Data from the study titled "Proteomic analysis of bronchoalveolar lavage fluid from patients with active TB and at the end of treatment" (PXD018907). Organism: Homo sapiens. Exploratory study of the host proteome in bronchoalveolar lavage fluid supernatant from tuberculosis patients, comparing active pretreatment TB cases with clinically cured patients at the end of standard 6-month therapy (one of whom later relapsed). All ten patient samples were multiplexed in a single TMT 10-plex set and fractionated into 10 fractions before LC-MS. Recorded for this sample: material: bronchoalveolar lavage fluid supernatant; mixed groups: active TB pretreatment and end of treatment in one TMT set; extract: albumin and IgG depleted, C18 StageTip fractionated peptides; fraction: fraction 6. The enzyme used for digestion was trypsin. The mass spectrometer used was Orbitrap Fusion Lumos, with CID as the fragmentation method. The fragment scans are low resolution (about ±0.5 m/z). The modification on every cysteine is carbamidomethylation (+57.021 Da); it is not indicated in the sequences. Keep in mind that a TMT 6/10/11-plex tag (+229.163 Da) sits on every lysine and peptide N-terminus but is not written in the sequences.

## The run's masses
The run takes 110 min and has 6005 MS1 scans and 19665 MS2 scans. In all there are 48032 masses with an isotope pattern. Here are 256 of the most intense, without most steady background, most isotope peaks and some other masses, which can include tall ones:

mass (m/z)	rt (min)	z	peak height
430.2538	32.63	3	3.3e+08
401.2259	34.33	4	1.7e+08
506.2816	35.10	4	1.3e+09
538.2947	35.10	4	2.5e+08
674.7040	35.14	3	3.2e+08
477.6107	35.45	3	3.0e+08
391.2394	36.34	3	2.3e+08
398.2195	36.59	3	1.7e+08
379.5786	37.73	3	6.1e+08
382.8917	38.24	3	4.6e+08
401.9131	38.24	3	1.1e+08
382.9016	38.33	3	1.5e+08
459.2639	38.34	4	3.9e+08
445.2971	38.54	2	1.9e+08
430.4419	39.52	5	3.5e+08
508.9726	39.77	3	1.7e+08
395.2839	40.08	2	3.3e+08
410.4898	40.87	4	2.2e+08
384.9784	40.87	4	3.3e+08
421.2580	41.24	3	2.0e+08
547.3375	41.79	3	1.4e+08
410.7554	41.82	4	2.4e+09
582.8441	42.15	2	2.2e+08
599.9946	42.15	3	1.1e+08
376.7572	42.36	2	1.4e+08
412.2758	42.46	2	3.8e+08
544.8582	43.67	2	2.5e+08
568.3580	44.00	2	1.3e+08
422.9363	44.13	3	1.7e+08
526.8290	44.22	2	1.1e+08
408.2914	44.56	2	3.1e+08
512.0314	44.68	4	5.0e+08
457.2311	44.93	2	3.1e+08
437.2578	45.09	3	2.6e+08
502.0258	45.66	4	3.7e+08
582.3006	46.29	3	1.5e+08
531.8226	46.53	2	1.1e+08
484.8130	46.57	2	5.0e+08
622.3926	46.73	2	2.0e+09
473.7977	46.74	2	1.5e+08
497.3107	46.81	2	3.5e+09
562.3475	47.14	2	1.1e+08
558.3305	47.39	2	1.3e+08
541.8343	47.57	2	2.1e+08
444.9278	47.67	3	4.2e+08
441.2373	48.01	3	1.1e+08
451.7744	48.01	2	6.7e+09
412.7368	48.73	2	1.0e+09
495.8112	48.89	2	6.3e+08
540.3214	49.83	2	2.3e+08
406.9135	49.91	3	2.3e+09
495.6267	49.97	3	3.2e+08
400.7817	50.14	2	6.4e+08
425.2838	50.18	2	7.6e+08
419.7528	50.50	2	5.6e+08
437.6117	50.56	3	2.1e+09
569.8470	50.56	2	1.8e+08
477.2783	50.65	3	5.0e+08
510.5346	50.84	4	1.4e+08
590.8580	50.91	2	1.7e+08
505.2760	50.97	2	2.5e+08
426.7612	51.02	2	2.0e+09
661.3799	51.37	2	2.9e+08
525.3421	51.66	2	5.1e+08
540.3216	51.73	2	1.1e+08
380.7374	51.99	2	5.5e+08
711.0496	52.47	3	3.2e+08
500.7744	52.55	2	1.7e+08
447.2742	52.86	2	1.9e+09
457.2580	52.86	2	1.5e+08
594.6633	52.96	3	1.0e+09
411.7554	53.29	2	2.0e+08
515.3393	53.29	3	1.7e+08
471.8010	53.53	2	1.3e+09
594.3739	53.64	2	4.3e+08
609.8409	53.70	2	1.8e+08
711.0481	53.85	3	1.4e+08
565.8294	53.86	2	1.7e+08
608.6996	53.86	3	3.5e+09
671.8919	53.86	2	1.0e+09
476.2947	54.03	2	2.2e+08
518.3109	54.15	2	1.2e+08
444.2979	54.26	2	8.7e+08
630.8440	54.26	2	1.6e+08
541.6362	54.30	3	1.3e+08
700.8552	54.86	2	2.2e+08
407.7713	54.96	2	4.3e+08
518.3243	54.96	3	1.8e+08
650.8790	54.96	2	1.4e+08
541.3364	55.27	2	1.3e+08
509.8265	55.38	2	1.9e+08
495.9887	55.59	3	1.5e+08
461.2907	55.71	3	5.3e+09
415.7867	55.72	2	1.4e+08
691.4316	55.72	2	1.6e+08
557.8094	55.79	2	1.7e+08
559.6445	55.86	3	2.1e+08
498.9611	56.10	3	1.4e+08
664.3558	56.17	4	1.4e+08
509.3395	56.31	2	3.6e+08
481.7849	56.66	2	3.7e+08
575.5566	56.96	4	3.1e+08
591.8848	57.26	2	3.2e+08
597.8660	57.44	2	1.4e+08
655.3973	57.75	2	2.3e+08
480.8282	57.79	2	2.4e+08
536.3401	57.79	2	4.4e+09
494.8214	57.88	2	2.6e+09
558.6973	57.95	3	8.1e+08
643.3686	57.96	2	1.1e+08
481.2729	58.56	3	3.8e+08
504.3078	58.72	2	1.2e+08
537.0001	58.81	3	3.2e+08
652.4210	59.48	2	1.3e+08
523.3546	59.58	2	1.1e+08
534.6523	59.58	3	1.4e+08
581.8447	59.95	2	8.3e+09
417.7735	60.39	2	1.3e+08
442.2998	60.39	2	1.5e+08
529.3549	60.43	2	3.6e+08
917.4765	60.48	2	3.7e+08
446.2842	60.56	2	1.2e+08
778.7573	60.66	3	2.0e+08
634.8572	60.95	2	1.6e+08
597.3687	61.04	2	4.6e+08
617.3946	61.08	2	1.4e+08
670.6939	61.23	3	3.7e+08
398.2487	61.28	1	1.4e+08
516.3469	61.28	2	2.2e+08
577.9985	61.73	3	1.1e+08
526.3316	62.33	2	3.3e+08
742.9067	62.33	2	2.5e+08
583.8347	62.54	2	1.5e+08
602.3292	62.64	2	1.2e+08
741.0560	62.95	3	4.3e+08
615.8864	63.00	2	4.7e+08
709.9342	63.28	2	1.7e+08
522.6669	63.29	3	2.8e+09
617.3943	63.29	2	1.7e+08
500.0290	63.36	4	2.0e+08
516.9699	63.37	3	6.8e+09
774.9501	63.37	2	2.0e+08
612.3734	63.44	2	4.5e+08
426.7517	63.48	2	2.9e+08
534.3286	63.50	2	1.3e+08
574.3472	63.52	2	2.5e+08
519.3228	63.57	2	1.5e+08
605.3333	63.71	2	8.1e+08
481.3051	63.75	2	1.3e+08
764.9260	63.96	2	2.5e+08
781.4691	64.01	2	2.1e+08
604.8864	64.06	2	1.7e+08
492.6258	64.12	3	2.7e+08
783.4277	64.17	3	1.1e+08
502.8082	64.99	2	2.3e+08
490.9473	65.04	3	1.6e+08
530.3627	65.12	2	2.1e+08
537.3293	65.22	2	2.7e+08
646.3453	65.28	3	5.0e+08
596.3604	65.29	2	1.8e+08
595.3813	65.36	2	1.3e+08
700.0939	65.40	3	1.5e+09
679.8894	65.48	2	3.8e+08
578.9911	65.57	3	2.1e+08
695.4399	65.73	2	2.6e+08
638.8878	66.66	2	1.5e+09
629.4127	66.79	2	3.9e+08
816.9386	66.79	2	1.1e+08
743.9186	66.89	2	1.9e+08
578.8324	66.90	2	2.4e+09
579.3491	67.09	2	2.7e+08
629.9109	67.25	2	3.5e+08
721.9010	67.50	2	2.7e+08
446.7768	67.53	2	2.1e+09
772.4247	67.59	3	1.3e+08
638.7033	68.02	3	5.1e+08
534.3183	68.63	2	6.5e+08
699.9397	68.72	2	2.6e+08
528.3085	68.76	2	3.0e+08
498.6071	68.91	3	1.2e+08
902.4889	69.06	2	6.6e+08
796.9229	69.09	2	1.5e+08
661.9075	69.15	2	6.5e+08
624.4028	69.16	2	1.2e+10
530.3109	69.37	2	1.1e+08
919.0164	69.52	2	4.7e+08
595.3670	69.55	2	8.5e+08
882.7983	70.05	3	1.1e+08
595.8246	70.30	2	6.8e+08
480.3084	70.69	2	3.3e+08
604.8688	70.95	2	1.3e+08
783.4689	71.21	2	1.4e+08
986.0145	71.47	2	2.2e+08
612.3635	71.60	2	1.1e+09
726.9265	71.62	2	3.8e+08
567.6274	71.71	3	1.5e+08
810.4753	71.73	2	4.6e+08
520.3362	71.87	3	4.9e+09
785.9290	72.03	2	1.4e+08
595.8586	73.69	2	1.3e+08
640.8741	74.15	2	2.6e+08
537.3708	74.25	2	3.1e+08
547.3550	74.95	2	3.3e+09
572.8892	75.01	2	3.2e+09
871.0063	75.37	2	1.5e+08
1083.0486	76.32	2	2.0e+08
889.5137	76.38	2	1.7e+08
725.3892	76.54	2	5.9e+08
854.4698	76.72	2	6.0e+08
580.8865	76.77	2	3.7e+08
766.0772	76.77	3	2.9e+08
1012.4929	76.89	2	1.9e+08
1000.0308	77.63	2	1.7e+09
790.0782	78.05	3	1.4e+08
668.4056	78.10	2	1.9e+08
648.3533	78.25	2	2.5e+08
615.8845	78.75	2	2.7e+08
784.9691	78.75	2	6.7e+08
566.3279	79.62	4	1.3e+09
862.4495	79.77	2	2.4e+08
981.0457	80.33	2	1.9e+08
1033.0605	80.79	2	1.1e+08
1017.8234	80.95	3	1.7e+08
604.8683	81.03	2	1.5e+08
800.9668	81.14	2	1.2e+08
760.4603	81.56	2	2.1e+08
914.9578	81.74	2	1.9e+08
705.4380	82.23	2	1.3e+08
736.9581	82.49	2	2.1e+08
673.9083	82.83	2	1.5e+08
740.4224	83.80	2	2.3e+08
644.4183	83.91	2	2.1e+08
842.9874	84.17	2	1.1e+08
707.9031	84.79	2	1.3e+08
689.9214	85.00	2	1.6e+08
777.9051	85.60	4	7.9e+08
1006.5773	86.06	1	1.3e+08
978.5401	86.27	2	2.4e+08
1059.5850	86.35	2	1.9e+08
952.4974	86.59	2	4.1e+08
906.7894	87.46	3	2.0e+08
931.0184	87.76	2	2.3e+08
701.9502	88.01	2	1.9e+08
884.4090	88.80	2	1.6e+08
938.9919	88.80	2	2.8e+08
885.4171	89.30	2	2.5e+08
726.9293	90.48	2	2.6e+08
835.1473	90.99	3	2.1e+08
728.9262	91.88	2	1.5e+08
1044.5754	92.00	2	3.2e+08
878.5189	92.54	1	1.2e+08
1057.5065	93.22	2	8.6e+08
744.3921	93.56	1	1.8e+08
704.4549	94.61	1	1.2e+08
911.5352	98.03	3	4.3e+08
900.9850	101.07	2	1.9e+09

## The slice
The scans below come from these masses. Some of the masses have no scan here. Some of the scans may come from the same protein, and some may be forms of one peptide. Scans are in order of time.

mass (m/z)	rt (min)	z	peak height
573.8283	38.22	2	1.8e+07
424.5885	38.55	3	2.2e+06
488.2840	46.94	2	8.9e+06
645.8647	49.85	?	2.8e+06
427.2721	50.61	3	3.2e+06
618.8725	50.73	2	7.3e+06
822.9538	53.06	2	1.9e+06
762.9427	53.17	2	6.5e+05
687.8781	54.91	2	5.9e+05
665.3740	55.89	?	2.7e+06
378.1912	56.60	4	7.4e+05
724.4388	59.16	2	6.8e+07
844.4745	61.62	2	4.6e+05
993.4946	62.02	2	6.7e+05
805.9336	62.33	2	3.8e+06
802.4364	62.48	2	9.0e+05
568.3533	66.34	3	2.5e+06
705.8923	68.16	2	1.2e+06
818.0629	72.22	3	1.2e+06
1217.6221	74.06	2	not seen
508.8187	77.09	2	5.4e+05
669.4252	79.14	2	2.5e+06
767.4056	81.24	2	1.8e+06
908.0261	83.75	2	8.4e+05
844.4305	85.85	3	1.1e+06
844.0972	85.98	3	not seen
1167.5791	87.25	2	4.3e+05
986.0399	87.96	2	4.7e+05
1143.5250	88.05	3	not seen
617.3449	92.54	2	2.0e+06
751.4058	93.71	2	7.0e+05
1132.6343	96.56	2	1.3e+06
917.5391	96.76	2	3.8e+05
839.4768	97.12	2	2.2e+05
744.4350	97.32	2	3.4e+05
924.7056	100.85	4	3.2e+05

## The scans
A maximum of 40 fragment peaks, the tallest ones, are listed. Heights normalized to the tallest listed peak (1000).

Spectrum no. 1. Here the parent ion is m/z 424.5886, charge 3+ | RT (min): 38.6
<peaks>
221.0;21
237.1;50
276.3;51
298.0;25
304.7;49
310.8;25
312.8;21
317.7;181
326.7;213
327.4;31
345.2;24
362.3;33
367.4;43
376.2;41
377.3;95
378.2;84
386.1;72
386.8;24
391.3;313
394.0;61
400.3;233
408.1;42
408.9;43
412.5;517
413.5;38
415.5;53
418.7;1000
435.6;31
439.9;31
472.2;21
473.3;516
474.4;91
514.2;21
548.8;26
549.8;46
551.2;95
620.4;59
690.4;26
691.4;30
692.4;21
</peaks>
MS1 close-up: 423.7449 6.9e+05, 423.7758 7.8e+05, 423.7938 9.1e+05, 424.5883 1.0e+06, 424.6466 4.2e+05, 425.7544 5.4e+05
Candidates, best first:
#1 SPHTFPK: fair
From: Polypeptide N-acetylgalactosaminyltransferase 6 (GALNT6, Q8NCL4), if the peptide is right
Ion assignments: parent-H2O 3+ at 418.7; y2 at 473.3; b5-H2O 2+ at 391.3; b5 2+ at 400.3; b4 2+ at 326.7; b4-H2O 2+ at 317.7; b3 at 551.2; y2 isotope at 474.4; y3 at 620.4; y1 at 376.2

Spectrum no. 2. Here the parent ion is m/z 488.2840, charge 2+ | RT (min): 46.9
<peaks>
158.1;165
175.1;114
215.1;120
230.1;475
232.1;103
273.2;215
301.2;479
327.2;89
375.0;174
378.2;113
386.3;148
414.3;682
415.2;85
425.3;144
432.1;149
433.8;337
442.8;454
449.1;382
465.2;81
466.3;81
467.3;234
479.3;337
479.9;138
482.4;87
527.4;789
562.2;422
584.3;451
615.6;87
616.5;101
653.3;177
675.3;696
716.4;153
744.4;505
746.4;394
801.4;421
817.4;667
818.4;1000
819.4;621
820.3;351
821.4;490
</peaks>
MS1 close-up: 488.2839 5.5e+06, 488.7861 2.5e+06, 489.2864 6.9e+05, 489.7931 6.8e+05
Candidates, best first:
#1 ALLGCGR: firm
From: Aldehyde dehydrogenase family 3 member B1 (ALDH3B1, P43353)
Ion assignments: b3 at 527.4; y6 at 675.3; b2 at 414.3; b5 at 744.4; b1 at 301.2; b4 at 584.3; y5 at 562.2; b6 at 801.4; y4 at 449.1; parent-H2O 2+ at 479.3; a1 at 273.2; y3-NH3 at 375.0; y1-NH3 at 158.1; a5 at 716.4; y4-NH3 at 432.1; a2 at 386.3; y2-NH3 at 215.1; y1 at 175.1; y2 at 232.1; b2 isotope at 415.2

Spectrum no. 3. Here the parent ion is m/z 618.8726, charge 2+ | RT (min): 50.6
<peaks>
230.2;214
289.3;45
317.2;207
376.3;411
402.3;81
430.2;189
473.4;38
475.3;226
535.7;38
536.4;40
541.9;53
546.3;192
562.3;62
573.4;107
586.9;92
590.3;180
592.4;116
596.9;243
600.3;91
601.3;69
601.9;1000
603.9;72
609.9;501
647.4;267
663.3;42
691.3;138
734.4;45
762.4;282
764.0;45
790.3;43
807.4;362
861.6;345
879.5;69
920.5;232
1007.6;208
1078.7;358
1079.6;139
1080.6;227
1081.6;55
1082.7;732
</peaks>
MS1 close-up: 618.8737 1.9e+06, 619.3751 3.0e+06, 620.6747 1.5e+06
Candidates, best first:
#1 SLCTAVK: firm
From: Fructose-1,6-bisphosphatase 1 (FBP1, P09467)
Ion assignments: parent-H2O 2+ at 609.9; y1 at 376.3; y5 at 807.4; b6 at 861.6; b5 at 762.4; y4 at 647.4; y6 at 920.5; y2 at 475.3; b1 at 317.2; y3 at 546.3; b2 at 430.2; b3 at 590.3; b4 at 691.3; a2 at 402.3; a3 at 562.3; a5 at 734.4; a1 at 289.3; y5-NH3 at 790.3; a4 at 663.3

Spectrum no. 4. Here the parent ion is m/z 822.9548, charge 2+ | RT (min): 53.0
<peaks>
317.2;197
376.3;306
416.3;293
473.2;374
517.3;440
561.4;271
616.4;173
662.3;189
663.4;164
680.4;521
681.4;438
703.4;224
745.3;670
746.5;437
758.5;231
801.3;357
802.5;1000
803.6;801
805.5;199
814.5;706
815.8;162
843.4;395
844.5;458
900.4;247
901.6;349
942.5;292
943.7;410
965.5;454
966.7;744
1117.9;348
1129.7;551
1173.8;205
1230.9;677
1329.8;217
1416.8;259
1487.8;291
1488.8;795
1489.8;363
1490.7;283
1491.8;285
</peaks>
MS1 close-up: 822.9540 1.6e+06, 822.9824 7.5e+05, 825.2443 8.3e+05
Candidates, best first:
#1 SVTYYGPSGQK: firm
From: CD166 antigen (ALCAM, Q13740)
Ion assignments: y6 at 802.5; y5 at 745.3; b4 at 680.4; y7 at 965.5; b3 at 517.3; b5 at 843.4; y1 at 376.3; b2 at 416.3; y3 at 561.4; b6 at 900.4; b1 at 317.2; b4-H2O at 662.3

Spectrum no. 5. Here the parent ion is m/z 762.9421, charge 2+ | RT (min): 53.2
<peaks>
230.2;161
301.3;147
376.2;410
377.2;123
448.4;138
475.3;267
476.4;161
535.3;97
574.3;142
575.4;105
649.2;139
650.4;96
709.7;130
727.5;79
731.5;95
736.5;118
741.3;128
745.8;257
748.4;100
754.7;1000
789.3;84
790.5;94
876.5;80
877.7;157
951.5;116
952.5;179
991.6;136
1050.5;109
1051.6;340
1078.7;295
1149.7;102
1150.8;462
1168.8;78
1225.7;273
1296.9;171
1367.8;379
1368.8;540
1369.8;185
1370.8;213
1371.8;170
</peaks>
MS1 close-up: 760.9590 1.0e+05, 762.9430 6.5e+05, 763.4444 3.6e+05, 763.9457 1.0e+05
Candidates, best first:
#1 AFSNSSQVVK: firm
From: Aldehyde dehydrogenase family 3 member B1 (ALDH3B1, P43353)
Ion assignments: parent-NH3 2+ at 754.7; y1 at 376.2; y2 at 475.3; b1 at 301.3; y3 at 574.3; b4 at 649.2; b2 at 448.4; y1 isotope at 377.2; b5 at 736.5; b7 at 951.5; b8 at 1050.5; b9 at 1149.7; b3 at 535.3; y5 at 789.3; y6 at 876.5

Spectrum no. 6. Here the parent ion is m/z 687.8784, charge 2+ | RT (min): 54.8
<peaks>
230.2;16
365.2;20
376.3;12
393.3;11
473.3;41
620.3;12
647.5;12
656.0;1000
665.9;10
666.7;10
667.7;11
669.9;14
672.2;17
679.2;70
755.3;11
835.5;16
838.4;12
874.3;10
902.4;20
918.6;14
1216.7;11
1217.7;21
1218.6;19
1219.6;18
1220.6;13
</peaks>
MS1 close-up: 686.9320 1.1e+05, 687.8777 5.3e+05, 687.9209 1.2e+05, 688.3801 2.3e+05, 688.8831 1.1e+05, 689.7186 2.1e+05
Candidates, best first:
#1 YM[+15.9949]SQFPK: good
From: Polypeptide N-acetylgalactosaminyltransferase 5 (GALNT5, Q7Z7M9)
Ion assignments: y2 at 473.3; a1 at 365.2; b5 at 902.4; y1 at 376.3; b4 at 755.3

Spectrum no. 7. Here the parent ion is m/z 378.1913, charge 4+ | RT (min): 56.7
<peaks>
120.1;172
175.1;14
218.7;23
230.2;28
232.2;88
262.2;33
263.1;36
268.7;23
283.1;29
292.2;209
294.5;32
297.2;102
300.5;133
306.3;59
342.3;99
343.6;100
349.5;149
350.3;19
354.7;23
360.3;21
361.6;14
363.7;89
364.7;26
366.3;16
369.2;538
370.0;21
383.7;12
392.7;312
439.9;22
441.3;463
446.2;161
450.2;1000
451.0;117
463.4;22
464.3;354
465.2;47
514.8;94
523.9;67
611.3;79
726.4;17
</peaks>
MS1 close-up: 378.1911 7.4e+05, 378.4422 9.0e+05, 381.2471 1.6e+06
Candidates, best first:
#1 FSFDTFSHHR: firm
From: Aldehyde dehydrogenase family 3 member B1 (ALDH3B1, P43353)
Ion assignments: y7 2+ at 450.2; y7-H2O 2+ at 441.3; b2 at 464.3; y6 2+ at 392.7; immonium F at 120.1; b2-H2O or b9 3+ at 446.2; y7 3+ at 300.5; y5 2+ at 342.3; y8-H2O 2+ at 514.8; b4 2+ at 363.7; b3 at 611.3; y8 2+ at 523.9; b2 isotope at 465.2; y4 2+ at 268.7; b4 at 726.4; y1 at 175.1

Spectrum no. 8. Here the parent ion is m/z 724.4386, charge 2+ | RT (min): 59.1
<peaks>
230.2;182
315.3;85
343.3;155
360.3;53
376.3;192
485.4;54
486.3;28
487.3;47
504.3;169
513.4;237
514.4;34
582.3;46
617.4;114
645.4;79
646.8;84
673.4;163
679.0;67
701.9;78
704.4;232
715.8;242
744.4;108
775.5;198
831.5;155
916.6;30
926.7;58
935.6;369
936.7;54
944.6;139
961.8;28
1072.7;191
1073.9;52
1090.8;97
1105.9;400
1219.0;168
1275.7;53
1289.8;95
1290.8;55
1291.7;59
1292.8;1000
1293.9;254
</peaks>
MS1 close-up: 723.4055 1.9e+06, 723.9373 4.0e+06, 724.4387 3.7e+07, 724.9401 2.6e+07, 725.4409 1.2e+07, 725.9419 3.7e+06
Candidates, best first:
#1 LCISQIQK: tentative
#2 LCLSQLQK: tentative
From: BTB/POZ domain-containing protein 16 (BTBD16, Q32M84) (or a close relative)
Ion assignments under the best match: y7 at 1105.9; y1 at 376.3; b7 at 1072.7; y2 at 504.3; b5 at 831.5; b1 at 343.3; b6 at 944.6; y3 at 617.4; a1 at 315.3; b6-H2O at 926.7; b2-H2O at 485.4; y2-NH3 at 487.3; a6 at 916.6

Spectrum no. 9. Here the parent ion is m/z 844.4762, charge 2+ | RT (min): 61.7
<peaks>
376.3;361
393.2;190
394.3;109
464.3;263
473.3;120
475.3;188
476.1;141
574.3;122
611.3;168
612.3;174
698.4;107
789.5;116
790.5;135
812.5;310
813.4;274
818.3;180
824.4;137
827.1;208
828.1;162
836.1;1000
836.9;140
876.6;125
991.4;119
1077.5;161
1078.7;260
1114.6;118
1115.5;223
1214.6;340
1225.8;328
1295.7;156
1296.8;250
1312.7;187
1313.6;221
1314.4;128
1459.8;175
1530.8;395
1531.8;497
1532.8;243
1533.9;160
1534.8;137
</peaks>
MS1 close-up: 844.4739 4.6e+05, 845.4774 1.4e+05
Relative to scan 5, this peptide measures about 163.07 Da heavier. Recurring here: that scan's y1, y2, y3, y5 and y6. Moved by the same mass: scan 5's b1 to 464.3 (b2 here), b2 to 611.3 (b3 here), b3 to 698.4 (b4 here), b4 to 812.5 (b5 here), b7 to 1114.6 (b8 here).
Candidates, best first:
#1 YAFSNSSQVVK: firm
From: Aldehyde dehydrogenase family 3 member B1 (ALDH3B1, P43353)
Ion assignments: y1 at 376.3; b5 at 812.5; b2 at 464.3; b1 at 393.2; y2 at 475.3; b10 at 1312.7; b3 at 611.3; y8 at 1077.5; y10 at 1295.7; y6 at 876.6; y3 at 574.3; b8 at 1114.6; y5 at 789.5; b4 at 698.4

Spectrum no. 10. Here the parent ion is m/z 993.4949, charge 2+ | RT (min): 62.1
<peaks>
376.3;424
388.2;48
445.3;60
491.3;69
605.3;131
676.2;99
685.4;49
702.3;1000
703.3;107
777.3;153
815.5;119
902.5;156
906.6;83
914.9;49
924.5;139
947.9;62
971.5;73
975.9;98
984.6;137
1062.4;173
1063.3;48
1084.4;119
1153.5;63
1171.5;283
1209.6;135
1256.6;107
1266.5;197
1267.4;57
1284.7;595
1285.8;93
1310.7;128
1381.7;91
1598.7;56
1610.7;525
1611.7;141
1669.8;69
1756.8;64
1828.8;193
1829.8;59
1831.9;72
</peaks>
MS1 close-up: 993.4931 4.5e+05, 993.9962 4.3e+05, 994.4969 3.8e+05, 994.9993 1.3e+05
Candidates, best first:
#1 SAGCATFCSLPNDK: firm
From: WAP four-disulfide core domain protein 2 (WFDC2, Q14508)
Ion assignments: y4 at 702.3; b10 at 1284.7; b13 at 1610.7; y1 at 376.3; b9 at 1171.5; b10-H2O at 1266.5; y7 at 1062.4; y6 at 902.5; b6 at 777.3; b13 isotope at 1611.7; b7 at 924.5; parent-H2O 2+ at 984.6; y8 at 1209.6; b4 or y3 at 605.3; y9 at 1310.7; y5 at 815.5; b8 at 1084.4; y4 isotope at 703.3; a10 at 1256.6; b5 at 676.2; b10 isotope at 1285.8; y10 or b11 at 1381.7; y2 at 491.3; y13 at 1669.8; b9-H2O at 1153.5; b3 at 445.3; b10-H2O isotope at 1267.4; y12 at 1598.7; y4-NH3 at 685.4; y7 isotope at 1063.3; b2 at 388.2

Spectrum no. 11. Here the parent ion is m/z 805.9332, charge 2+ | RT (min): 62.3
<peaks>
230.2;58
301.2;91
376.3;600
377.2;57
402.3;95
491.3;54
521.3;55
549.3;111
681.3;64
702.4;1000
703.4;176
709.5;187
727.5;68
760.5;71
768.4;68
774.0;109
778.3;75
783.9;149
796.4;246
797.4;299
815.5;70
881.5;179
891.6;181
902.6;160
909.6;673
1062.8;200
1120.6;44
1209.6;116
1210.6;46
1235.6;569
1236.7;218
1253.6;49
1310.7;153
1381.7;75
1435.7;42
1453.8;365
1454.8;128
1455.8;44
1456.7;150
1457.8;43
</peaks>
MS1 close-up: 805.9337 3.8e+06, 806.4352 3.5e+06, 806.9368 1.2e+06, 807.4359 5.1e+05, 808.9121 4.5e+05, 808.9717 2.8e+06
Relative to scan 10, this peptide measures about 375.12 Da lighter. The peaks in common include that scan's y1, y2, y4, y5, y6, y8 and y9. Shifted by that mass: that scan's b5 to 301.2 (b1 here), b6 to 402.3 (b2 here), b7 to 549.3 (b3 here), b8 to 709.5 (b4 here), b9 to 796.4 (b5 here).
Candidates, best first:
#1 ATFCSLPNDK: firm
From: WAP four-disulfide core domain protein 2 (WFDC2, Q14508)
Ion assignments: y4 at 702.4; b6 at 909.6; y1 at 376.3; b9 at 1235.6; b5 at 796.4; b9 isotope at 1236.7; b4 at 709.5; b6-H2O at 891.6; a6 at 881.5; y4 isotope at 703.4; y6 at 902.6; y9 at 1310.7; y8 at 1209.6; b3 at 549.3; b2 at 402.3; b1 at 301.2; b5-H2O at 778.3; y5 at 815.5; a5 at 768.4; a4 at 681.3; y1 isotope at 377.2; a3 at 521.3; y2 at 491.3; y8 isotope at 1210.6; b8 at 1120.6

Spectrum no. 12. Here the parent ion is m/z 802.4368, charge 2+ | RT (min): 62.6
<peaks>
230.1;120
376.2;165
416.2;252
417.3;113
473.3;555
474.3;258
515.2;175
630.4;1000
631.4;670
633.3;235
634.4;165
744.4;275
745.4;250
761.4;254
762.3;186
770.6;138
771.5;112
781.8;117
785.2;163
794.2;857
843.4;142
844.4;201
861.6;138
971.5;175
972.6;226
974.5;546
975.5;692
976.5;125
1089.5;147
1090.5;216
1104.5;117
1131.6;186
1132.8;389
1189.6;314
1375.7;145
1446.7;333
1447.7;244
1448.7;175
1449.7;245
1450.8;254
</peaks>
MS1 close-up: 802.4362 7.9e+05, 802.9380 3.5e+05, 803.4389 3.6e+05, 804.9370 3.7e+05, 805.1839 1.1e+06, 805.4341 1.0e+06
Candidates, best first:
#1 WVDNVQCPK: firm
From: Scavenger receptor cysteine-rich type 1 protein M130 (CD163, Q86VB7)
Ion assignments: b3 at 630.4; y2 at 473.3; y6 at 974.5; b4 at 744.4; y4 at 761.4; b1 at 416.2; y3 at 633.3; b7 at 1131.6; b6 at 971.5; b2 at 515.2; y1 at 376.2; y7 at 1089.5; b5 at 843.4

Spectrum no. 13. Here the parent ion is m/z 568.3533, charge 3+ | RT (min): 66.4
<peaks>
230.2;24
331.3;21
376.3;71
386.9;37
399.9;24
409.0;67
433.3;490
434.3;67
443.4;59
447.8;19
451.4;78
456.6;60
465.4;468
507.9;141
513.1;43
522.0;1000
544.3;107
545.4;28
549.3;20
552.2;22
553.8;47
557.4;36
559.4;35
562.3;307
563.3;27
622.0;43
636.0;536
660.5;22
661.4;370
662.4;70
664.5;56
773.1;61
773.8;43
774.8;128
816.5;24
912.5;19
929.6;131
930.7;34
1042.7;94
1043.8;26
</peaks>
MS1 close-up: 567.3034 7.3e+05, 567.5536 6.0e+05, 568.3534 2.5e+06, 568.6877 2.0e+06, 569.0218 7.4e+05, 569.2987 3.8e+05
Candidates, best first:
#1 RESLTLIVEGK: firm
From: CD166 antigen (ALCAM, Q13740)
Ion assignments: b7 2+ at 522.0; b9 2+ at 636.0; y2 at 433.3; b6 2+ at 465.4; y4 at 661.4; y3 at 562.3; b6 at 929.6; y3-H2O at 544.3; b7 at 1042.7; y1 at 376.3; y4 isotope at 662.4; b5 2+ at 409.0; y2 isotope at 434.3; b10 2+ at 664.5; b6 isotope at 930.7; y3 isotope at 563.3; b7 isotope at 1043.8; b5 at 816.5; b5-H2O 2+ at 399.9; y4 2+ at 331.3; b6-NH3 at 912.5

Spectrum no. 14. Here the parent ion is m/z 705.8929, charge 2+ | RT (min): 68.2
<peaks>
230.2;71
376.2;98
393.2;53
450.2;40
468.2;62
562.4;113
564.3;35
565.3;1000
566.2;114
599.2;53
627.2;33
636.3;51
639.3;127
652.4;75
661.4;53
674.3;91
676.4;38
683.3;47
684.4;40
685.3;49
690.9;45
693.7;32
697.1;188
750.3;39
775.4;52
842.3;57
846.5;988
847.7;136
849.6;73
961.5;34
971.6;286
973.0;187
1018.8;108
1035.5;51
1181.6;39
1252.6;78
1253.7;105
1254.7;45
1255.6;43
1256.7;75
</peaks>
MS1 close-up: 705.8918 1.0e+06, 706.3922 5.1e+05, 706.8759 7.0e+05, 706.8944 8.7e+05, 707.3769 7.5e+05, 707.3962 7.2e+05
Candidates, best first:
#1 YGN[+0.9840]ANVWK: firm
From: Serine/threonine-protein phosphatase 2A catalytic subunit alpha isoform (PPP2CA, P67775) (or a close relative)
Ion assignments: b3 at 565.3; y5 at 846.5; parent-H2O 2+ at 697.1; y5 isotope at 847.7; b3 isotope at 566.2; y2 at 562.4; y1 at 376.2; b6 at 849.6; b1 at 393.2; y3 at 661.4; y4 at 775.4; b4 at 636.3; b7 at 1035.5; b2 at 450.2; b5 at 750.3; y6 at 961.5

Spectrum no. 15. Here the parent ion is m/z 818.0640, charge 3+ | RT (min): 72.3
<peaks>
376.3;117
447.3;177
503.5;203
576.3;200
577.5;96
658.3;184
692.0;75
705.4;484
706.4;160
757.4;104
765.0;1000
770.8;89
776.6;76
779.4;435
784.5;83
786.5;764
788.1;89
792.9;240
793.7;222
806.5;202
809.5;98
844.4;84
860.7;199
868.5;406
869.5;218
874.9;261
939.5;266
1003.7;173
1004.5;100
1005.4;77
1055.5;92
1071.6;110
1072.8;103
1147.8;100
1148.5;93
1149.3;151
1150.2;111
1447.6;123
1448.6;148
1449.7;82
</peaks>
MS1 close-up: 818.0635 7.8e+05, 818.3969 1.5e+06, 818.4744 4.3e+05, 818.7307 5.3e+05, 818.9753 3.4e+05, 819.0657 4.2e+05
Candidates, best first:
#1 NWQWGGLTCDHYEEAK: firm
From: Scavenger receptor cysteine-rich type 1 protein M130 (CD163, Q86VB7)
Ion assignments: y4 at 705.4; y5 at 868.5; b12 2+ at 874.9; b11 2+ at 792.9; y5 isotope at 869.5; y6 2+ at 503.5; y3 at 576.3; b3 at 658.3; y2 at 447.3; b14 2+ at 1003.7; y4 isotope at 706.4; b10 at 1447.6; y1 at 376.3; b7 at 1071.6; y3 isotope at 577.5; b4 at 844.4; y11 2+ at 776.6

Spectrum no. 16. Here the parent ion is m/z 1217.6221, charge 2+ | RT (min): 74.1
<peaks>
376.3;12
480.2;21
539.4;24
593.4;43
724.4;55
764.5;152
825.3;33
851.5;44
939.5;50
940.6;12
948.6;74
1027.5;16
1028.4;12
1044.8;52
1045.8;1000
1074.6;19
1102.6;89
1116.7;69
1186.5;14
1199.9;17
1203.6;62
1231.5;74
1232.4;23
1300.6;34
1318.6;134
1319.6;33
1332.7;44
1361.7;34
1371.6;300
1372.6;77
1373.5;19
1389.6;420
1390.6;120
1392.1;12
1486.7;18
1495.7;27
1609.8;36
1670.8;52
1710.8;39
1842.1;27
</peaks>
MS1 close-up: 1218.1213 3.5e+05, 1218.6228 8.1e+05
Candidates, best first:
#1 SYLMTNYESAPPSPQYK: firm
From: Gamma-glutamylcyclotransferase (GGCT, O75223)
Ion assignments: y7 at 1045.8; b10 at 1389.6; b10-H2O at 1371.6; y4 at 764.5; b9 at 1318.6; b10 isotope at 1390.6; b7 at 1102.6; y6 at 948.6; b8 at 1231.5; y8 at 1116.7; y9 at 1203.6; b4 at 724.4; b13 at 1670.8; b6 at 939.5; y5 at 851.5; y10 at 1332.7; b3 at 593.4; y13 at 1710.8; y12 at 1609.8; b9-H2O at 1300.6; a10 at 1361.7; b5 at 825.3; b9 isotope at 1319.6; y11 at 1495.7; y14 at 1842.1; y2 at 539.4; b8 isotope at 1232.4; b2 at 480.2; b11 at 1486.7; y1 at 376.3; b6 isotope at 940.6

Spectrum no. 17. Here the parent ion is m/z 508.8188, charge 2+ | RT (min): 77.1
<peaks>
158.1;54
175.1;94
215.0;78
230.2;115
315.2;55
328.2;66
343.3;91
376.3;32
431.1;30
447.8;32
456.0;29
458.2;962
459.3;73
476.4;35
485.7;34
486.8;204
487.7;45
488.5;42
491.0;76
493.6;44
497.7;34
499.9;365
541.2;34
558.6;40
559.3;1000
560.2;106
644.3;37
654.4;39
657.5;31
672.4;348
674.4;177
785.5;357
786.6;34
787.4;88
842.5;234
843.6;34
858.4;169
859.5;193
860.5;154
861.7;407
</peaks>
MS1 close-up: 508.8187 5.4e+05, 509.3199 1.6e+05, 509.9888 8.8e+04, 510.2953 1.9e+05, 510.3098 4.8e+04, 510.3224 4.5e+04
Candidates, best first:
#1 LDTLLGR: good
From: Pulmonary surfactant-associated protein B (SFTPB, P07988)
Ion assignments: y5 or b3 at 559.3; b2 or y4 at 458.2; parent-H2O 2+ at 499.9; b5 at 785.5; b4 at 672.4; b6 at 842.5; y6 at 674.4; y4 2+ at 230.2; y1 at 175.1; b1 at 343.3; y2-NH3 at 215.0; y3-NH3 at 328.2; a1 at 315.2; y1-NH3 at 158.1; b4-H2O at 654.4; b5 isotope at 786.6; b6 isotope at 843.6

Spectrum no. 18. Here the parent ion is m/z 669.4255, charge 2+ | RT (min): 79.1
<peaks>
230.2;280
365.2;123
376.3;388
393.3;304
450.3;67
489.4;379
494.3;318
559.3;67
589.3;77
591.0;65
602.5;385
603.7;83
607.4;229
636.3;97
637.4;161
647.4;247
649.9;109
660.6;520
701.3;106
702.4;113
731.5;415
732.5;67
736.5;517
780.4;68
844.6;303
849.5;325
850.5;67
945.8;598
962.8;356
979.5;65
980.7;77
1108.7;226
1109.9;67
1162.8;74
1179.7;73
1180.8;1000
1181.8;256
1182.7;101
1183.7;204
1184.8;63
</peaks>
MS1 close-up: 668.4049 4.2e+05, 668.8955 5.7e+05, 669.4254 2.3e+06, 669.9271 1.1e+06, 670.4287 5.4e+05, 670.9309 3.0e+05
Candidates, best first:
#1 YTIEILK: firm
From: Prolactin-inducible protein (PIP, P12273)
Ion assignments: y6 at 945.8; parent-H2O 2+ at 660.6; b4 at 736.5; y4 at 731.5; y1 at 376.3; y3 at 602.5; y2 at 489.4; b5 at 849.5; b2 at 494.3; b1 at 393.3; y5 at 844.6; b3 at 607.4; a1 at 365.2; b3-H2O at 589.3; b5 isotope at 850.5; y4 isotope at 732.5

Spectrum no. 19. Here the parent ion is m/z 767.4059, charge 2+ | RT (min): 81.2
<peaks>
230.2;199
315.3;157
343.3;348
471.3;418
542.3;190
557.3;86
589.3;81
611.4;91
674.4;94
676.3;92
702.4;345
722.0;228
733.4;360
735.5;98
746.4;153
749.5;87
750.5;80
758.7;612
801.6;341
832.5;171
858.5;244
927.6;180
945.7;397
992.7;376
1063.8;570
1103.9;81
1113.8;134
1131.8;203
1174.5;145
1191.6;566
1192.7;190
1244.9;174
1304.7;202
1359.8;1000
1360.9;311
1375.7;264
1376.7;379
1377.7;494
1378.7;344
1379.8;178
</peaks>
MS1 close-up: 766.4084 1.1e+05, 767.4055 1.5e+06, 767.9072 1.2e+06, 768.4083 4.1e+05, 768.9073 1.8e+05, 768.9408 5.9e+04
Candidates, best first:
#1 LQACVGSWLDR: firm
From: Pulmonary surfactant-associated protein B (SFTPB, P07988)
Ion assignments: b10 at 1359.8; parent-H2O 2+ at 758.7; y9 at 1063.8; y10 at 1191.6; b2 at 471.3; b7 at 945.7; y8 at 992.7; y6 at 733.4; b1 at 343.3; b4 at 702.4; b5 at 801.6; b10 isotope at 1360.9; b6 at 858.5; b8 at 1131.8; b3 at 542.3; y10 isotope at 1192.7; b7-H2O at 927.6; b9 at 1244.9; y7 at 832.5; a1 at 315.3; y10-NH3 at 1174.5; b8-H2O at 1113.8; a4 at 674.4; y5 at 676.3; y4 at 589.3

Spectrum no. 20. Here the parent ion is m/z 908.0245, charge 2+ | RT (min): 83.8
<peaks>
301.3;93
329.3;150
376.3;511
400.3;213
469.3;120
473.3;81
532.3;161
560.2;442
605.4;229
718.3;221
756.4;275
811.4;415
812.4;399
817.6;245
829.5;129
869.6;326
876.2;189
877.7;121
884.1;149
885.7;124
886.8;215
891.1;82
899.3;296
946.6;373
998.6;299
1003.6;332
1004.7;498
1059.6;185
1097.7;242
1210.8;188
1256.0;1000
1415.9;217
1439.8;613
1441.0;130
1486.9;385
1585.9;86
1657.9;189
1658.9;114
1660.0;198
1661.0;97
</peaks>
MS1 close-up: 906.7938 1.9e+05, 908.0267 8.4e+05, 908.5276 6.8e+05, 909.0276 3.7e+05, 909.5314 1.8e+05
Candidates, best first:
#1 VACPVIEVINDK: firm
From: Polypeptide N-acetylgalactosaminyltransferase 5 (GALNT5, Q7Z7M9)
Ion assignments: y9 at 1256.0; b11 at 1439.8; y1 at 376.3; b3 at 560.2; y11 at 1486.9; y6 at 946.6; b6 at 869.6; b7 at 998.6; parent-H2O 2+ at 899.3; b5 at 756.4; y5 at 817.6; b8 at 1097.7; y3 at 605.4; y4 at 718.3; y10 at 1415.9; b2 at 400.3; b9 at 1210.8; y7 at 1059.6; a3 at 532.3; b1 at 329.3; b11 isotope at 1441.0; a1 at 301.3; y2-H2O at 473.3

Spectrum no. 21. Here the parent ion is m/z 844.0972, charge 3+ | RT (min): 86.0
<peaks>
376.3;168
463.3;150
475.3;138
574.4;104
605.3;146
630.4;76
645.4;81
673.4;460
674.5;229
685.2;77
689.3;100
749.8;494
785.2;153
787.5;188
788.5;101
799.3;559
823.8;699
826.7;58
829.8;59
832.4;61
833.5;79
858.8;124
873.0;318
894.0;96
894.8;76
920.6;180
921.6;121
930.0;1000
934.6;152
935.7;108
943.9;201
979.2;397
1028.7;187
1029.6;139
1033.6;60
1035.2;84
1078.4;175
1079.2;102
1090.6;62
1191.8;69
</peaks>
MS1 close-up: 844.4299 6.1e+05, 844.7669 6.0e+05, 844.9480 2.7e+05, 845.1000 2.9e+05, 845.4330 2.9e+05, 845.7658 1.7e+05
Candidates, best first:
#1 REDAGTYWCEVFNPISK: firm
From: Cell adhesion molecule CEACAM1 (CEACAM1, P13688)
Ion assignments: b11 2+ at 799.3; b10 2+ at 749.8; y4 at 673.4; y4 isotope at 674.5; y5 at 787.5; b13-H2O 2+ at 920.6; b16 2+ at 1078.4; y1 at 376.3; y6 at 934.6; y2 at 463.3; b8 2+ at 605.3; y6 isotope at 935.7; y5 isotope at 788.5; b9 2+ at 685.2; b3 at 630.4; y7 at 1033.6

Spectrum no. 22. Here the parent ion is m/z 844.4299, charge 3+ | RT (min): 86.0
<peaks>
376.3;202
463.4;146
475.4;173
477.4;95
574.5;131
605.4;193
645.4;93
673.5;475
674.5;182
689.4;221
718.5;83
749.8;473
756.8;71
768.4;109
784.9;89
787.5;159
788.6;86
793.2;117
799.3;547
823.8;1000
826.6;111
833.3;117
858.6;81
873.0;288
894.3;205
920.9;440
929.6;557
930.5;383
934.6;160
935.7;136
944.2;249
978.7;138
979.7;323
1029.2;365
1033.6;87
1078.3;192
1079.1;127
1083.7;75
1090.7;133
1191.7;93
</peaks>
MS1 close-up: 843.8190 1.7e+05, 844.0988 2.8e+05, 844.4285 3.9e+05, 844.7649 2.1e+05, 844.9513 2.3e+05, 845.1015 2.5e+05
Candidates, best first:
#1 REDAGTYWCEVFNPISK isolated at M+1: fair
From: Cell adhesion molecule CEACAM1 (CEACAM1, P13688), if the peptide is right
Ion assignments: b13 2+ at 929.6; b11 2+ at 799.3; y4 at 673.5; b10 2+ at 749.8; b13-H2O 2+ or b13-NH3 2+ at 920.9; y1 at 376.3; b16 2+ at 1078.3; y4 isotope at 674.5; y6 at 934.6; y5 at 787.5; y2 at 463.4; y7 at 1033.6; y5 isotope at 788.6

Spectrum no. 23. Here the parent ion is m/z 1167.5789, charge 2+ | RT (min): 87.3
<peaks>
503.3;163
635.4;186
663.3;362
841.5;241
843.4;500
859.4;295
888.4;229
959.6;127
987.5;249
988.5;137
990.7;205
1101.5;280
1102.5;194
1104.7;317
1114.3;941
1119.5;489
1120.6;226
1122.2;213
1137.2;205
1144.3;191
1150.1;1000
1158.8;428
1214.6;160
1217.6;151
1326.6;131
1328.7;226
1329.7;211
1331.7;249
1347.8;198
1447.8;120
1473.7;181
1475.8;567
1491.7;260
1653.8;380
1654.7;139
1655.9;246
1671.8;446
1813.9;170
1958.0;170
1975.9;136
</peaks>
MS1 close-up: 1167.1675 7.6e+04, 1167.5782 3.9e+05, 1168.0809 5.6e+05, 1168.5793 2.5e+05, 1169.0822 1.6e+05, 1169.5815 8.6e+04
Candidates, best first:
#1 EGSCPQVNINFP[+15.9949]QLGLCR: tentative
From: WAP four-disulfide core domain protein 2 (WFDC2, Q14508), if the peptide is right
Ion assignments: b11 at 1475.8; y14 at 1671.8; parent-H2O 2+ at 1158.8; b4 at 663.3; y7 at 859.4; b8 at 1101.5; b7 at 987.5; y7-H2O at 841.5; b6 at 888.4; b10 at 1328.7; y9 at 1120.6; b10 isotope at 1329.7; y11 at 1347.8; b8 isotope at 1102.5; a4 at 635.4; y15-H2O at 1813.9; y17-H2O at 1958.0; b3 at 503.3; b9 at 1214.6; b7 isotope at 988.5; y17 at 1975.9; a7 at 959.6; a11 at 1447.8

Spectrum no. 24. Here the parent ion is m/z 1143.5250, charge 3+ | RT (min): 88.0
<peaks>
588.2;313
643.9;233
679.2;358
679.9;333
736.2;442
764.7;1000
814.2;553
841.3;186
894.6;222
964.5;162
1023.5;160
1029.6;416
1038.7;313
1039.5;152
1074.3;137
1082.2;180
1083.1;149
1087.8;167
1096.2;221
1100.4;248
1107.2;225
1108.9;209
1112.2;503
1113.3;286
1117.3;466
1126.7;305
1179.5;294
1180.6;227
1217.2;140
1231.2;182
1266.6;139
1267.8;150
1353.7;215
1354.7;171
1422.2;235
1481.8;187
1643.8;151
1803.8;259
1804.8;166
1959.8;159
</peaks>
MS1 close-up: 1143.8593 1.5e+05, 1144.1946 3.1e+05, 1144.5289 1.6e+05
Candidates, best first:
#1 GWDAHTTCQALGVCGTMSSPLQCIHSPDL: good
From: Pulmonary surfactant-associated protein B (SFTPB, P07988)
Ion assignments: b12 2+ at 764.7; b13 2+ at 814.2; b11 2+ at 736.2; b17-H2O 2+ or b26 3+ at 1029.6; b10 2+ at 679.2; b3 at 588.2; b17 2+ at 1038.7; y10 at 1179.5; b24-H2O 2+ at 1422.2; b9 2+ at 643.9; y10 isotope at 1180.6; y12 at 1353.7; y7 at 841.3; b18 2+ at 1082.2; y12 isotope at 1354.7; y11 at 1266.6

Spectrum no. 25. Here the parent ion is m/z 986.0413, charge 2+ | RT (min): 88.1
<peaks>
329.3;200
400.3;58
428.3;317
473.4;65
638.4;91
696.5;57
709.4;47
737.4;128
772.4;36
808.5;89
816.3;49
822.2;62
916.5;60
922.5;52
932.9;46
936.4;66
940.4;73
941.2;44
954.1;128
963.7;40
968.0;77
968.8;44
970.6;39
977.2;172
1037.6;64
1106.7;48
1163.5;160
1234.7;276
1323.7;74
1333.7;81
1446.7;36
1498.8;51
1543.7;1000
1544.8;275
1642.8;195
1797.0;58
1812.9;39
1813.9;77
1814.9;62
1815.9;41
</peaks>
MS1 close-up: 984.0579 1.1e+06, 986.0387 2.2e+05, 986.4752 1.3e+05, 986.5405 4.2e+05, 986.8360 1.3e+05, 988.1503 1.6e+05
Candidates, best first:
#1 VVPLVAGGICQCLAER: firm
From: Pulmonary surfactant-associated protein B (SFTPB, P07988)
Ion assignments: y14 at 1543.7; b2 at 428.3; y11 at 1234.7; y14 isotope at 1544.8; b1 at 329.3; y15 at 1642.8; parent-H2O 2+ at 977.2; y10 at 1163.5; b5 at 737.4; b4 at 638.4; b6 at 808.5; y12 at 1333.7; b11 at 1323.7; y7 at 936.4; y15 2+ at 822.2; b15 at 1797.0; a2 at 400.3; b8 at 922.5; y9 at 1106.7; a5 at 709.4; y14 2+ at 772.4; y13 at 1446.7

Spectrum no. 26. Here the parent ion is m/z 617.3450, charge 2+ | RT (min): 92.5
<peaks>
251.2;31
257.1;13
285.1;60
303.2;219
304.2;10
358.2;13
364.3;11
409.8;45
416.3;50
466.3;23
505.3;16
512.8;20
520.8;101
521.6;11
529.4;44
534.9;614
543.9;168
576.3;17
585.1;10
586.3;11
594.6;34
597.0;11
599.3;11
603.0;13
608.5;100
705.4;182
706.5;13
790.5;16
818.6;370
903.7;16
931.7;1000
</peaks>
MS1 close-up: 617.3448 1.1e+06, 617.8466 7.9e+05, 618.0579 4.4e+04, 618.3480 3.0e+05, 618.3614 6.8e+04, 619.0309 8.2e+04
Candidates, best first:
#1 QFAEILHF: firm
From: CYFIP-related Rac1 interactor B (CYRIB, Q9NUQ9)
Ion assignments: b6 at 931.7; b7 2+ at 534.9; b5 at 818.6; y2 at 303.2; b4 at 705.4; parent-H2O 2+ at 608.5; y2-H2O at 285.1; y3 at 416.3; y4 at 529.4; b1 at 358.2; b4 isotope at 706.5

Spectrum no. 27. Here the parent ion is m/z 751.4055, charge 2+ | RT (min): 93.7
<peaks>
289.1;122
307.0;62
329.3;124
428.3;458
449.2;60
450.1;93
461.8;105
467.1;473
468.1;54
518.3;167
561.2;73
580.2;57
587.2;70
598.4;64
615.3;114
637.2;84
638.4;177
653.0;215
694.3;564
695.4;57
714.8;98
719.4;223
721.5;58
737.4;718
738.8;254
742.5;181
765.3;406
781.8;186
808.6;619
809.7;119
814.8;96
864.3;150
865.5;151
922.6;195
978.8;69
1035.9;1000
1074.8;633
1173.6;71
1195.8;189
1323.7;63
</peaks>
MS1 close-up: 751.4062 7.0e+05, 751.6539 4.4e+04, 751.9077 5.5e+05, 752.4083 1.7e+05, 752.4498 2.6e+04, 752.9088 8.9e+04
Against scan 25, the neutral mass is about 469.27 Da lighter. The peaks in common include that scan's b1, b2, b4, b5, b6, b8 and b11. Shifted by that mass: that scan's y7 to 467.1 (y3 here), y9 to 637.2 (y5 here), y10 to 694.3 (y6 here), y11 to 765.3 (y7 here), y12 to 864.3 (y8 here).
Candidates, best first:
#1 VVPLVAGGICQC: firm
From: Pulmonary surfactant-associated protein B (SFTPB, P07988)
Ion assignments: b9 at 1035.9; b5 at 737.4; b6 at 808.6; y6 at 694.3; y3 at 467.1; b2 at 428.3; y7 at 765.3; b5-H2O at 719.4; b8 at 922.6; b10 at 1195.8; parent-H2O 2+ at 742.5; b4 at 638.4; b7 at 865.5; y8 at 864.3; b1 at 329.3; y2-H2O at 289.1; b6 isotope at 809.7; y3-NH3 at 450.1; y5 at 637.2; y11 at 1173.6; b11 at 1323.7; y2 at 307.0; y3-H2O at 449.2; y4 at 580.2; y6 isotope at 695.4; y3 isotope at 468.1

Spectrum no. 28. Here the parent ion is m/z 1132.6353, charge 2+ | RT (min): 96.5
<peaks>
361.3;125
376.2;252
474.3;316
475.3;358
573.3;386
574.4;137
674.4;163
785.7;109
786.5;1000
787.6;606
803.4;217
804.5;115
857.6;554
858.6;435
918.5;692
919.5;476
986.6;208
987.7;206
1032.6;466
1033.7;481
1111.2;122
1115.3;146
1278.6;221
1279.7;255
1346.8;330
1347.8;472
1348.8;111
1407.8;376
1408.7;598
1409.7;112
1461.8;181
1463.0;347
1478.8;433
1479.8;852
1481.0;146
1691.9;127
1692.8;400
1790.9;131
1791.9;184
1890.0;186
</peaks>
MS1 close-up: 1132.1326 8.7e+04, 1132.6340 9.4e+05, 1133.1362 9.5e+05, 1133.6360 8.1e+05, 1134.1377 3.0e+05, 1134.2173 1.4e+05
Candidates, best first:
#1 MLVTEDNVFEAPTIVK: firm
From: CD166 antigen (ALCAM, Q13740)
Ion assignments: y5 at 786.5; b6 at 918.5; y5 isotope at 787.6; y6 at 857.6; b6 isotope at 919.5; b7 at 1032.6; b11 at 1478.8; b3 at 573.3; b10 at 1407.8; y2 at 475.3; y10 at 1346.8; b2 at 474.3; y1 at 376.2; b9 at 1278.6; b5 at 803.4; y7 at 986.6; y11 at 1461.8; b4 at 674.4; b3 isotope at 574.4; y14 at 1790.9; y13 at 1691.9; b1 at 361.3; b5 isotope at 804.5

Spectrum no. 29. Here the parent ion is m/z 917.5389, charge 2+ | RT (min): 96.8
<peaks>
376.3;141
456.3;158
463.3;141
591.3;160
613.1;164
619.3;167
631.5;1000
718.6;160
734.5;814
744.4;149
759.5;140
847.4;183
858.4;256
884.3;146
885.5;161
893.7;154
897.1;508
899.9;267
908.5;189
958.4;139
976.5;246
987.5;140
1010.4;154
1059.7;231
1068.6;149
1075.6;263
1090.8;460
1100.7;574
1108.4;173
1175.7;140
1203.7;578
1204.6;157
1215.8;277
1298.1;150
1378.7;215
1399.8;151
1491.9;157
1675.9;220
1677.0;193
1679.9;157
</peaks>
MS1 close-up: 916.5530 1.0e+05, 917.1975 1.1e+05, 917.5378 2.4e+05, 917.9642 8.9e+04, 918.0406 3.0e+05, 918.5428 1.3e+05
Candidates, best first:
#1 LLYDLENLPASK: firm
From: Actin-related protein 2/3 complex subunit 2 (ARPC2, O15144)
Ion assignments: y4 at 631.5; b4 at 734.5; b8 at 1203.7; y8 at 1100.7; b7 at 1090.8; y9 at 1215.8; y6 at 858.4; b6 at 976.5; y10 at 1378.7; parent-H2O 2+ at 908.5; b5 at 847.4; b3 at 619.3; a3 at 591.3; b2 at 456.3; b8 isotope at 1204.6; y11 at 1491.9; y5 at 744.4; y1 at 376.3; y2 at 463.3; a8 at 1175.7; y7 at 987.5; b6-H2O at 958.4

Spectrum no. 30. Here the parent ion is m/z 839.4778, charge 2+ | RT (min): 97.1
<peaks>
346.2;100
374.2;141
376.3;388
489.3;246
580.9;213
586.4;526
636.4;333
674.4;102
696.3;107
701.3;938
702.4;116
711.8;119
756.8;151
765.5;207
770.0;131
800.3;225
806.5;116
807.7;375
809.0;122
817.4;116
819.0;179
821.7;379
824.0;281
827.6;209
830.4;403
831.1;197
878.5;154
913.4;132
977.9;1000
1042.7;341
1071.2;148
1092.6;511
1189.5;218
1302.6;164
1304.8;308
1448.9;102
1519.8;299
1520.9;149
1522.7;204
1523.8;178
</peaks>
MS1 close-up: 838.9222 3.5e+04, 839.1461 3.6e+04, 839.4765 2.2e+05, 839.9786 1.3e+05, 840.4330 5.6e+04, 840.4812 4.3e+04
Candidates, best first:
#1 GSPDDVLEFLK: firm
From: Fructose-1,6-bisphosphatase 1 (FBP1, P09467)
Ion assignments: b5 at 701.3; b4 at 586.4; y7 at 1092.6; parent-H2O 2+ at 830.4; y1 at 376.3; b8 at 1042.7; y3 at 636.4; y9 at 1304.8; y2 at 489.3; b6 at 800.3; b9 at 1189.5; y4 at 765.5; b10 at 1302.6; y5 at 878.5; b2 at 374.2; b7 at 913.4; b5 isotope at 702.4; y10 2+ at 696.3; a2 at 346.2

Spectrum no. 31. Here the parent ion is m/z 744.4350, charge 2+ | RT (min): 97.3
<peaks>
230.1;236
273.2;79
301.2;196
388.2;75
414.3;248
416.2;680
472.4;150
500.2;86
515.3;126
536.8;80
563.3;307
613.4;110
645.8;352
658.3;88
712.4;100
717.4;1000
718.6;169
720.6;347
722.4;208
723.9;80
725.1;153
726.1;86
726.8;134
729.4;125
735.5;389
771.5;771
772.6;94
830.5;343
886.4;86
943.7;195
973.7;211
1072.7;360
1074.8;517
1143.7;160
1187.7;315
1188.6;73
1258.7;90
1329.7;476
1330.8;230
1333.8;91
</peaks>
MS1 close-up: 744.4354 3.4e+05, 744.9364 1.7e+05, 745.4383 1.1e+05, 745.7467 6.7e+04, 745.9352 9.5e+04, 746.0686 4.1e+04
Candidates, best first:
#1 AITSDILEALGR: firm
From: Periostin (POSTN, Q15063)
Ion assignments: b5 at 717.4; y7 at 771.5; y4 at 416.2; y10 at 1074.8; parent-H2O 2+ at 735.5; b8 at 1072.7; b6 at 830.5; y11 at 1187.7; b2 at 414.3; b1 at 301.2; b7 at 943.7; b9 at 1143.7; b3 at 515.3; y7 isotope at 772.6; y6 at 658.3; y8 at 886.4; a1 at 273.2; y11 isotope at 1188.6

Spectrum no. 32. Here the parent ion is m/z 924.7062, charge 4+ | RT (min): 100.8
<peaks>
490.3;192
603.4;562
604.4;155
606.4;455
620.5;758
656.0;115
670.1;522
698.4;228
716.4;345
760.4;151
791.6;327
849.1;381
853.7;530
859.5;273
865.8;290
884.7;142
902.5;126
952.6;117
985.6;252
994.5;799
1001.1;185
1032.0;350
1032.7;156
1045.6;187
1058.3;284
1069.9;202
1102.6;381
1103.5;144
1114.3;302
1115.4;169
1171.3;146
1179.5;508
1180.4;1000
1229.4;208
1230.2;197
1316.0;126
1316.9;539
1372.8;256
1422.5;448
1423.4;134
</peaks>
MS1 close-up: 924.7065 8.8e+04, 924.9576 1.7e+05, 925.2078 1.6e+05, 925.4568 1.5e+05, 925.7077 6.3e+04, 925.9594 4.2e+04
Candidates, best first:
#1 CLQEVWGHVGADDLCQECEDIVHILNK: firm
From: Pulmonary surfactant-associated protein B (SFTPB, P07988)
Ion assignments: b23 3+ at 994.5; b8 2+ at 620.5; y3 at 603.4; y5 at 853.7; b9 2+ at 670.1; y18 2+ at 1179.5; b22 2+ at 1422.5; b7 at 1102.6; b13 2+ at 849.1; b24 3+ at 1032.0; y4 at 716.4; b12 2+ at 791.6; b17 2+ at 1114.3; y20 3+ at 865.8; y15 2+ at 1058.3; b5 at 859.5; b21 2+ at 1372.8; b15 2+ at 985.6; b10 2+ or y4-H2O at 698.4; y19 2+ at 1229.4; y2 at 490.3; b6 at 1045.6; y3 isotope at 604.4; b4 at 760.4; b7 isotope at 1103.5; y21 3+ at 884.7; b20 2+ at 1316.0; y6 at 952.6

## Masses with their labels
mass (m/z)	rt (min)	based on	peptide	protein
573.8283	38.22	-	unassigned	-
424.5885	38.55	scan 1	SPHTFPK (uncertain)	GALNT6, if the peptide is right
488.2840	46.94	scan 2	ALLGCGR	ALDH3B1
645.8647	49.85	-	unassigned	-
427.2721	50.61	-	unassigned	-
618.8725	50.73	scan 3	SLCTAVK	FBP1
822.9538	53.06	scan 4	SVTYYGPSGQK	ALCAM
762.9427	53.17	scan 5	AFSNSSQVVK	ALDH3B1
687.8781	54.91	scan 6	YM[+15.9949]SQFPK	GALNT5
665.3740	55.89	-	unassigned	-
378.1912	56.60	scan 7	FSFDTFSHHR	ALDH3B1
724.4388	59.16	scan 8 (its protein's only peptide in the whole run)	LCISQIQK (I or L uncertain)	BTBD16 (or a close relative) (rests on one peptide)
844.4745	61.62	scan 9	YAFSNSSQVVK	ALDH3B1
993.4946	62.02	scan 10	SAGCATFCSLPNDK	WFDC2
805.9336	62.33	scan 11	ATFCSLPNDK	WFDC2
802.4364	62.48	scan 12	WVDNVQCPK	CD163
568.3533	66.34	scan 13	RESLTLIVEGK	ALCAM
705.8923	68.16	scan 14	YGN[+0.9840]ANVWK	PPP2CA (or a close relative)
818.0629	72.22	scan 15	NWQWGGLTCDHYEEAK	CD163
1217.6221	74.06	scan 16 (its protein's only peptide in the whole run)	SYLMTNYESAPPSPQYK	GGCT (rests on one peptide)
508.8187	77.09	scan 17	LDTLLGR	SFTPB
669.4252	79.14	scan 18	YTIEILK	PIP
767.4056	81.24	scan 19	LQACVGSWLDR	SFTPB
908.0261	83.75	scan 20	VACPVIEVINDK	GALNT5
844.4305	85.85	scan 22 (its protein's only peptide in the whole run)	REDAGTYWCEVFNPISK isolated at M+1 (uncertain)	CEACAM1, if the peptide is right (rests on one peptide)
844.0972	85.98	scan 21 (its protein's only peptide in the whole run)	REDAGTYWCEVFNPISK	CEACAM1 (rests on one peptide)
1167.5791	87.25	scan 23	EGSCPQVNINFP[+15.9949]QLGLCR (uncertain)	WFDC2, if the peptide is right
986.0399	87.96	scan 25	VVPLVAGGICQCLAER	SFTPB
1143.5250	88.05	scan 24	GWDAHTTCQALGVCGTMSSPLQCIHSPDL	SFTPB
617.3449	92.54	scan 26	QFAEILHF	CYRIB
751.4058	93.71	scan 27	VVPLVAGGICQC	SFTPB
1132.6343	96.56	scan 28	MLVTEDNVFEAPTIVK	ALCAM
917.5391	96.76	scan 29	LLYDLENLPASK	ARPC2
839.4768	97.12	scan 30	GSPDDVLEFLK	FBP1
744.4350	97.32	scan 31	AITSDILEALGR	POSTN
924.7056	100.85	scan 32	CLQEVWGHVGADDLCQECEDIVHILNK	SFTPB

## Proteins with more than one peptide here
- Scans 2, 5, 7 and 9: 4 peptides of Aldehyde dehydrogenase family 3 member B1 (ALDH3B1, P43353). These scans cover residues 296-302, 365-375 and 417-426 of its 468 residues.
- Scans 3 and 30: 2 peptides of Fructose-1,6-bisphosphatase 1 (FBP1, P09467). These scans cover residues 37-43 and 320-330 of its 338 residues.
- Scans 4, 13 and 28: 3 peptides of CD166 antigen (ALCAM, Q13740). These scans cover residues 114-129, 221-231 and 405-415 of its 583 residues.
- Scans 6 and 20: 2 peptides of Polypeptide N-acetylgalactosaminyltransferase 5 (GALNT5, Q7Z7M9). These scans cover residues 550-556 and 612-623 of its 940 residues.
- Scans 10 and 11: 2 peptides of WAP four-disulfide core domain protein 2 (WFDC2, Q14508). These scans cover residues 63-76 of its 124 residues. Scan 23 may belong here too.
- Scans 12 and 15: 2 peptides of Scavenger receptor cysteine-rich type 1 protein M130 (CD163, Q86VB7). These scans cover residues 454-469 and 889-897 of its 1156 residues.
- Scans 17, 19, 24, 25, 27 and 32: 6 peptides of Pulmonary surfactant-associated protein B (SFTPB, P07988). These scans cover residues 55-81, 237-252, 258-264, 322-332 and 353-381 of its 381 residues.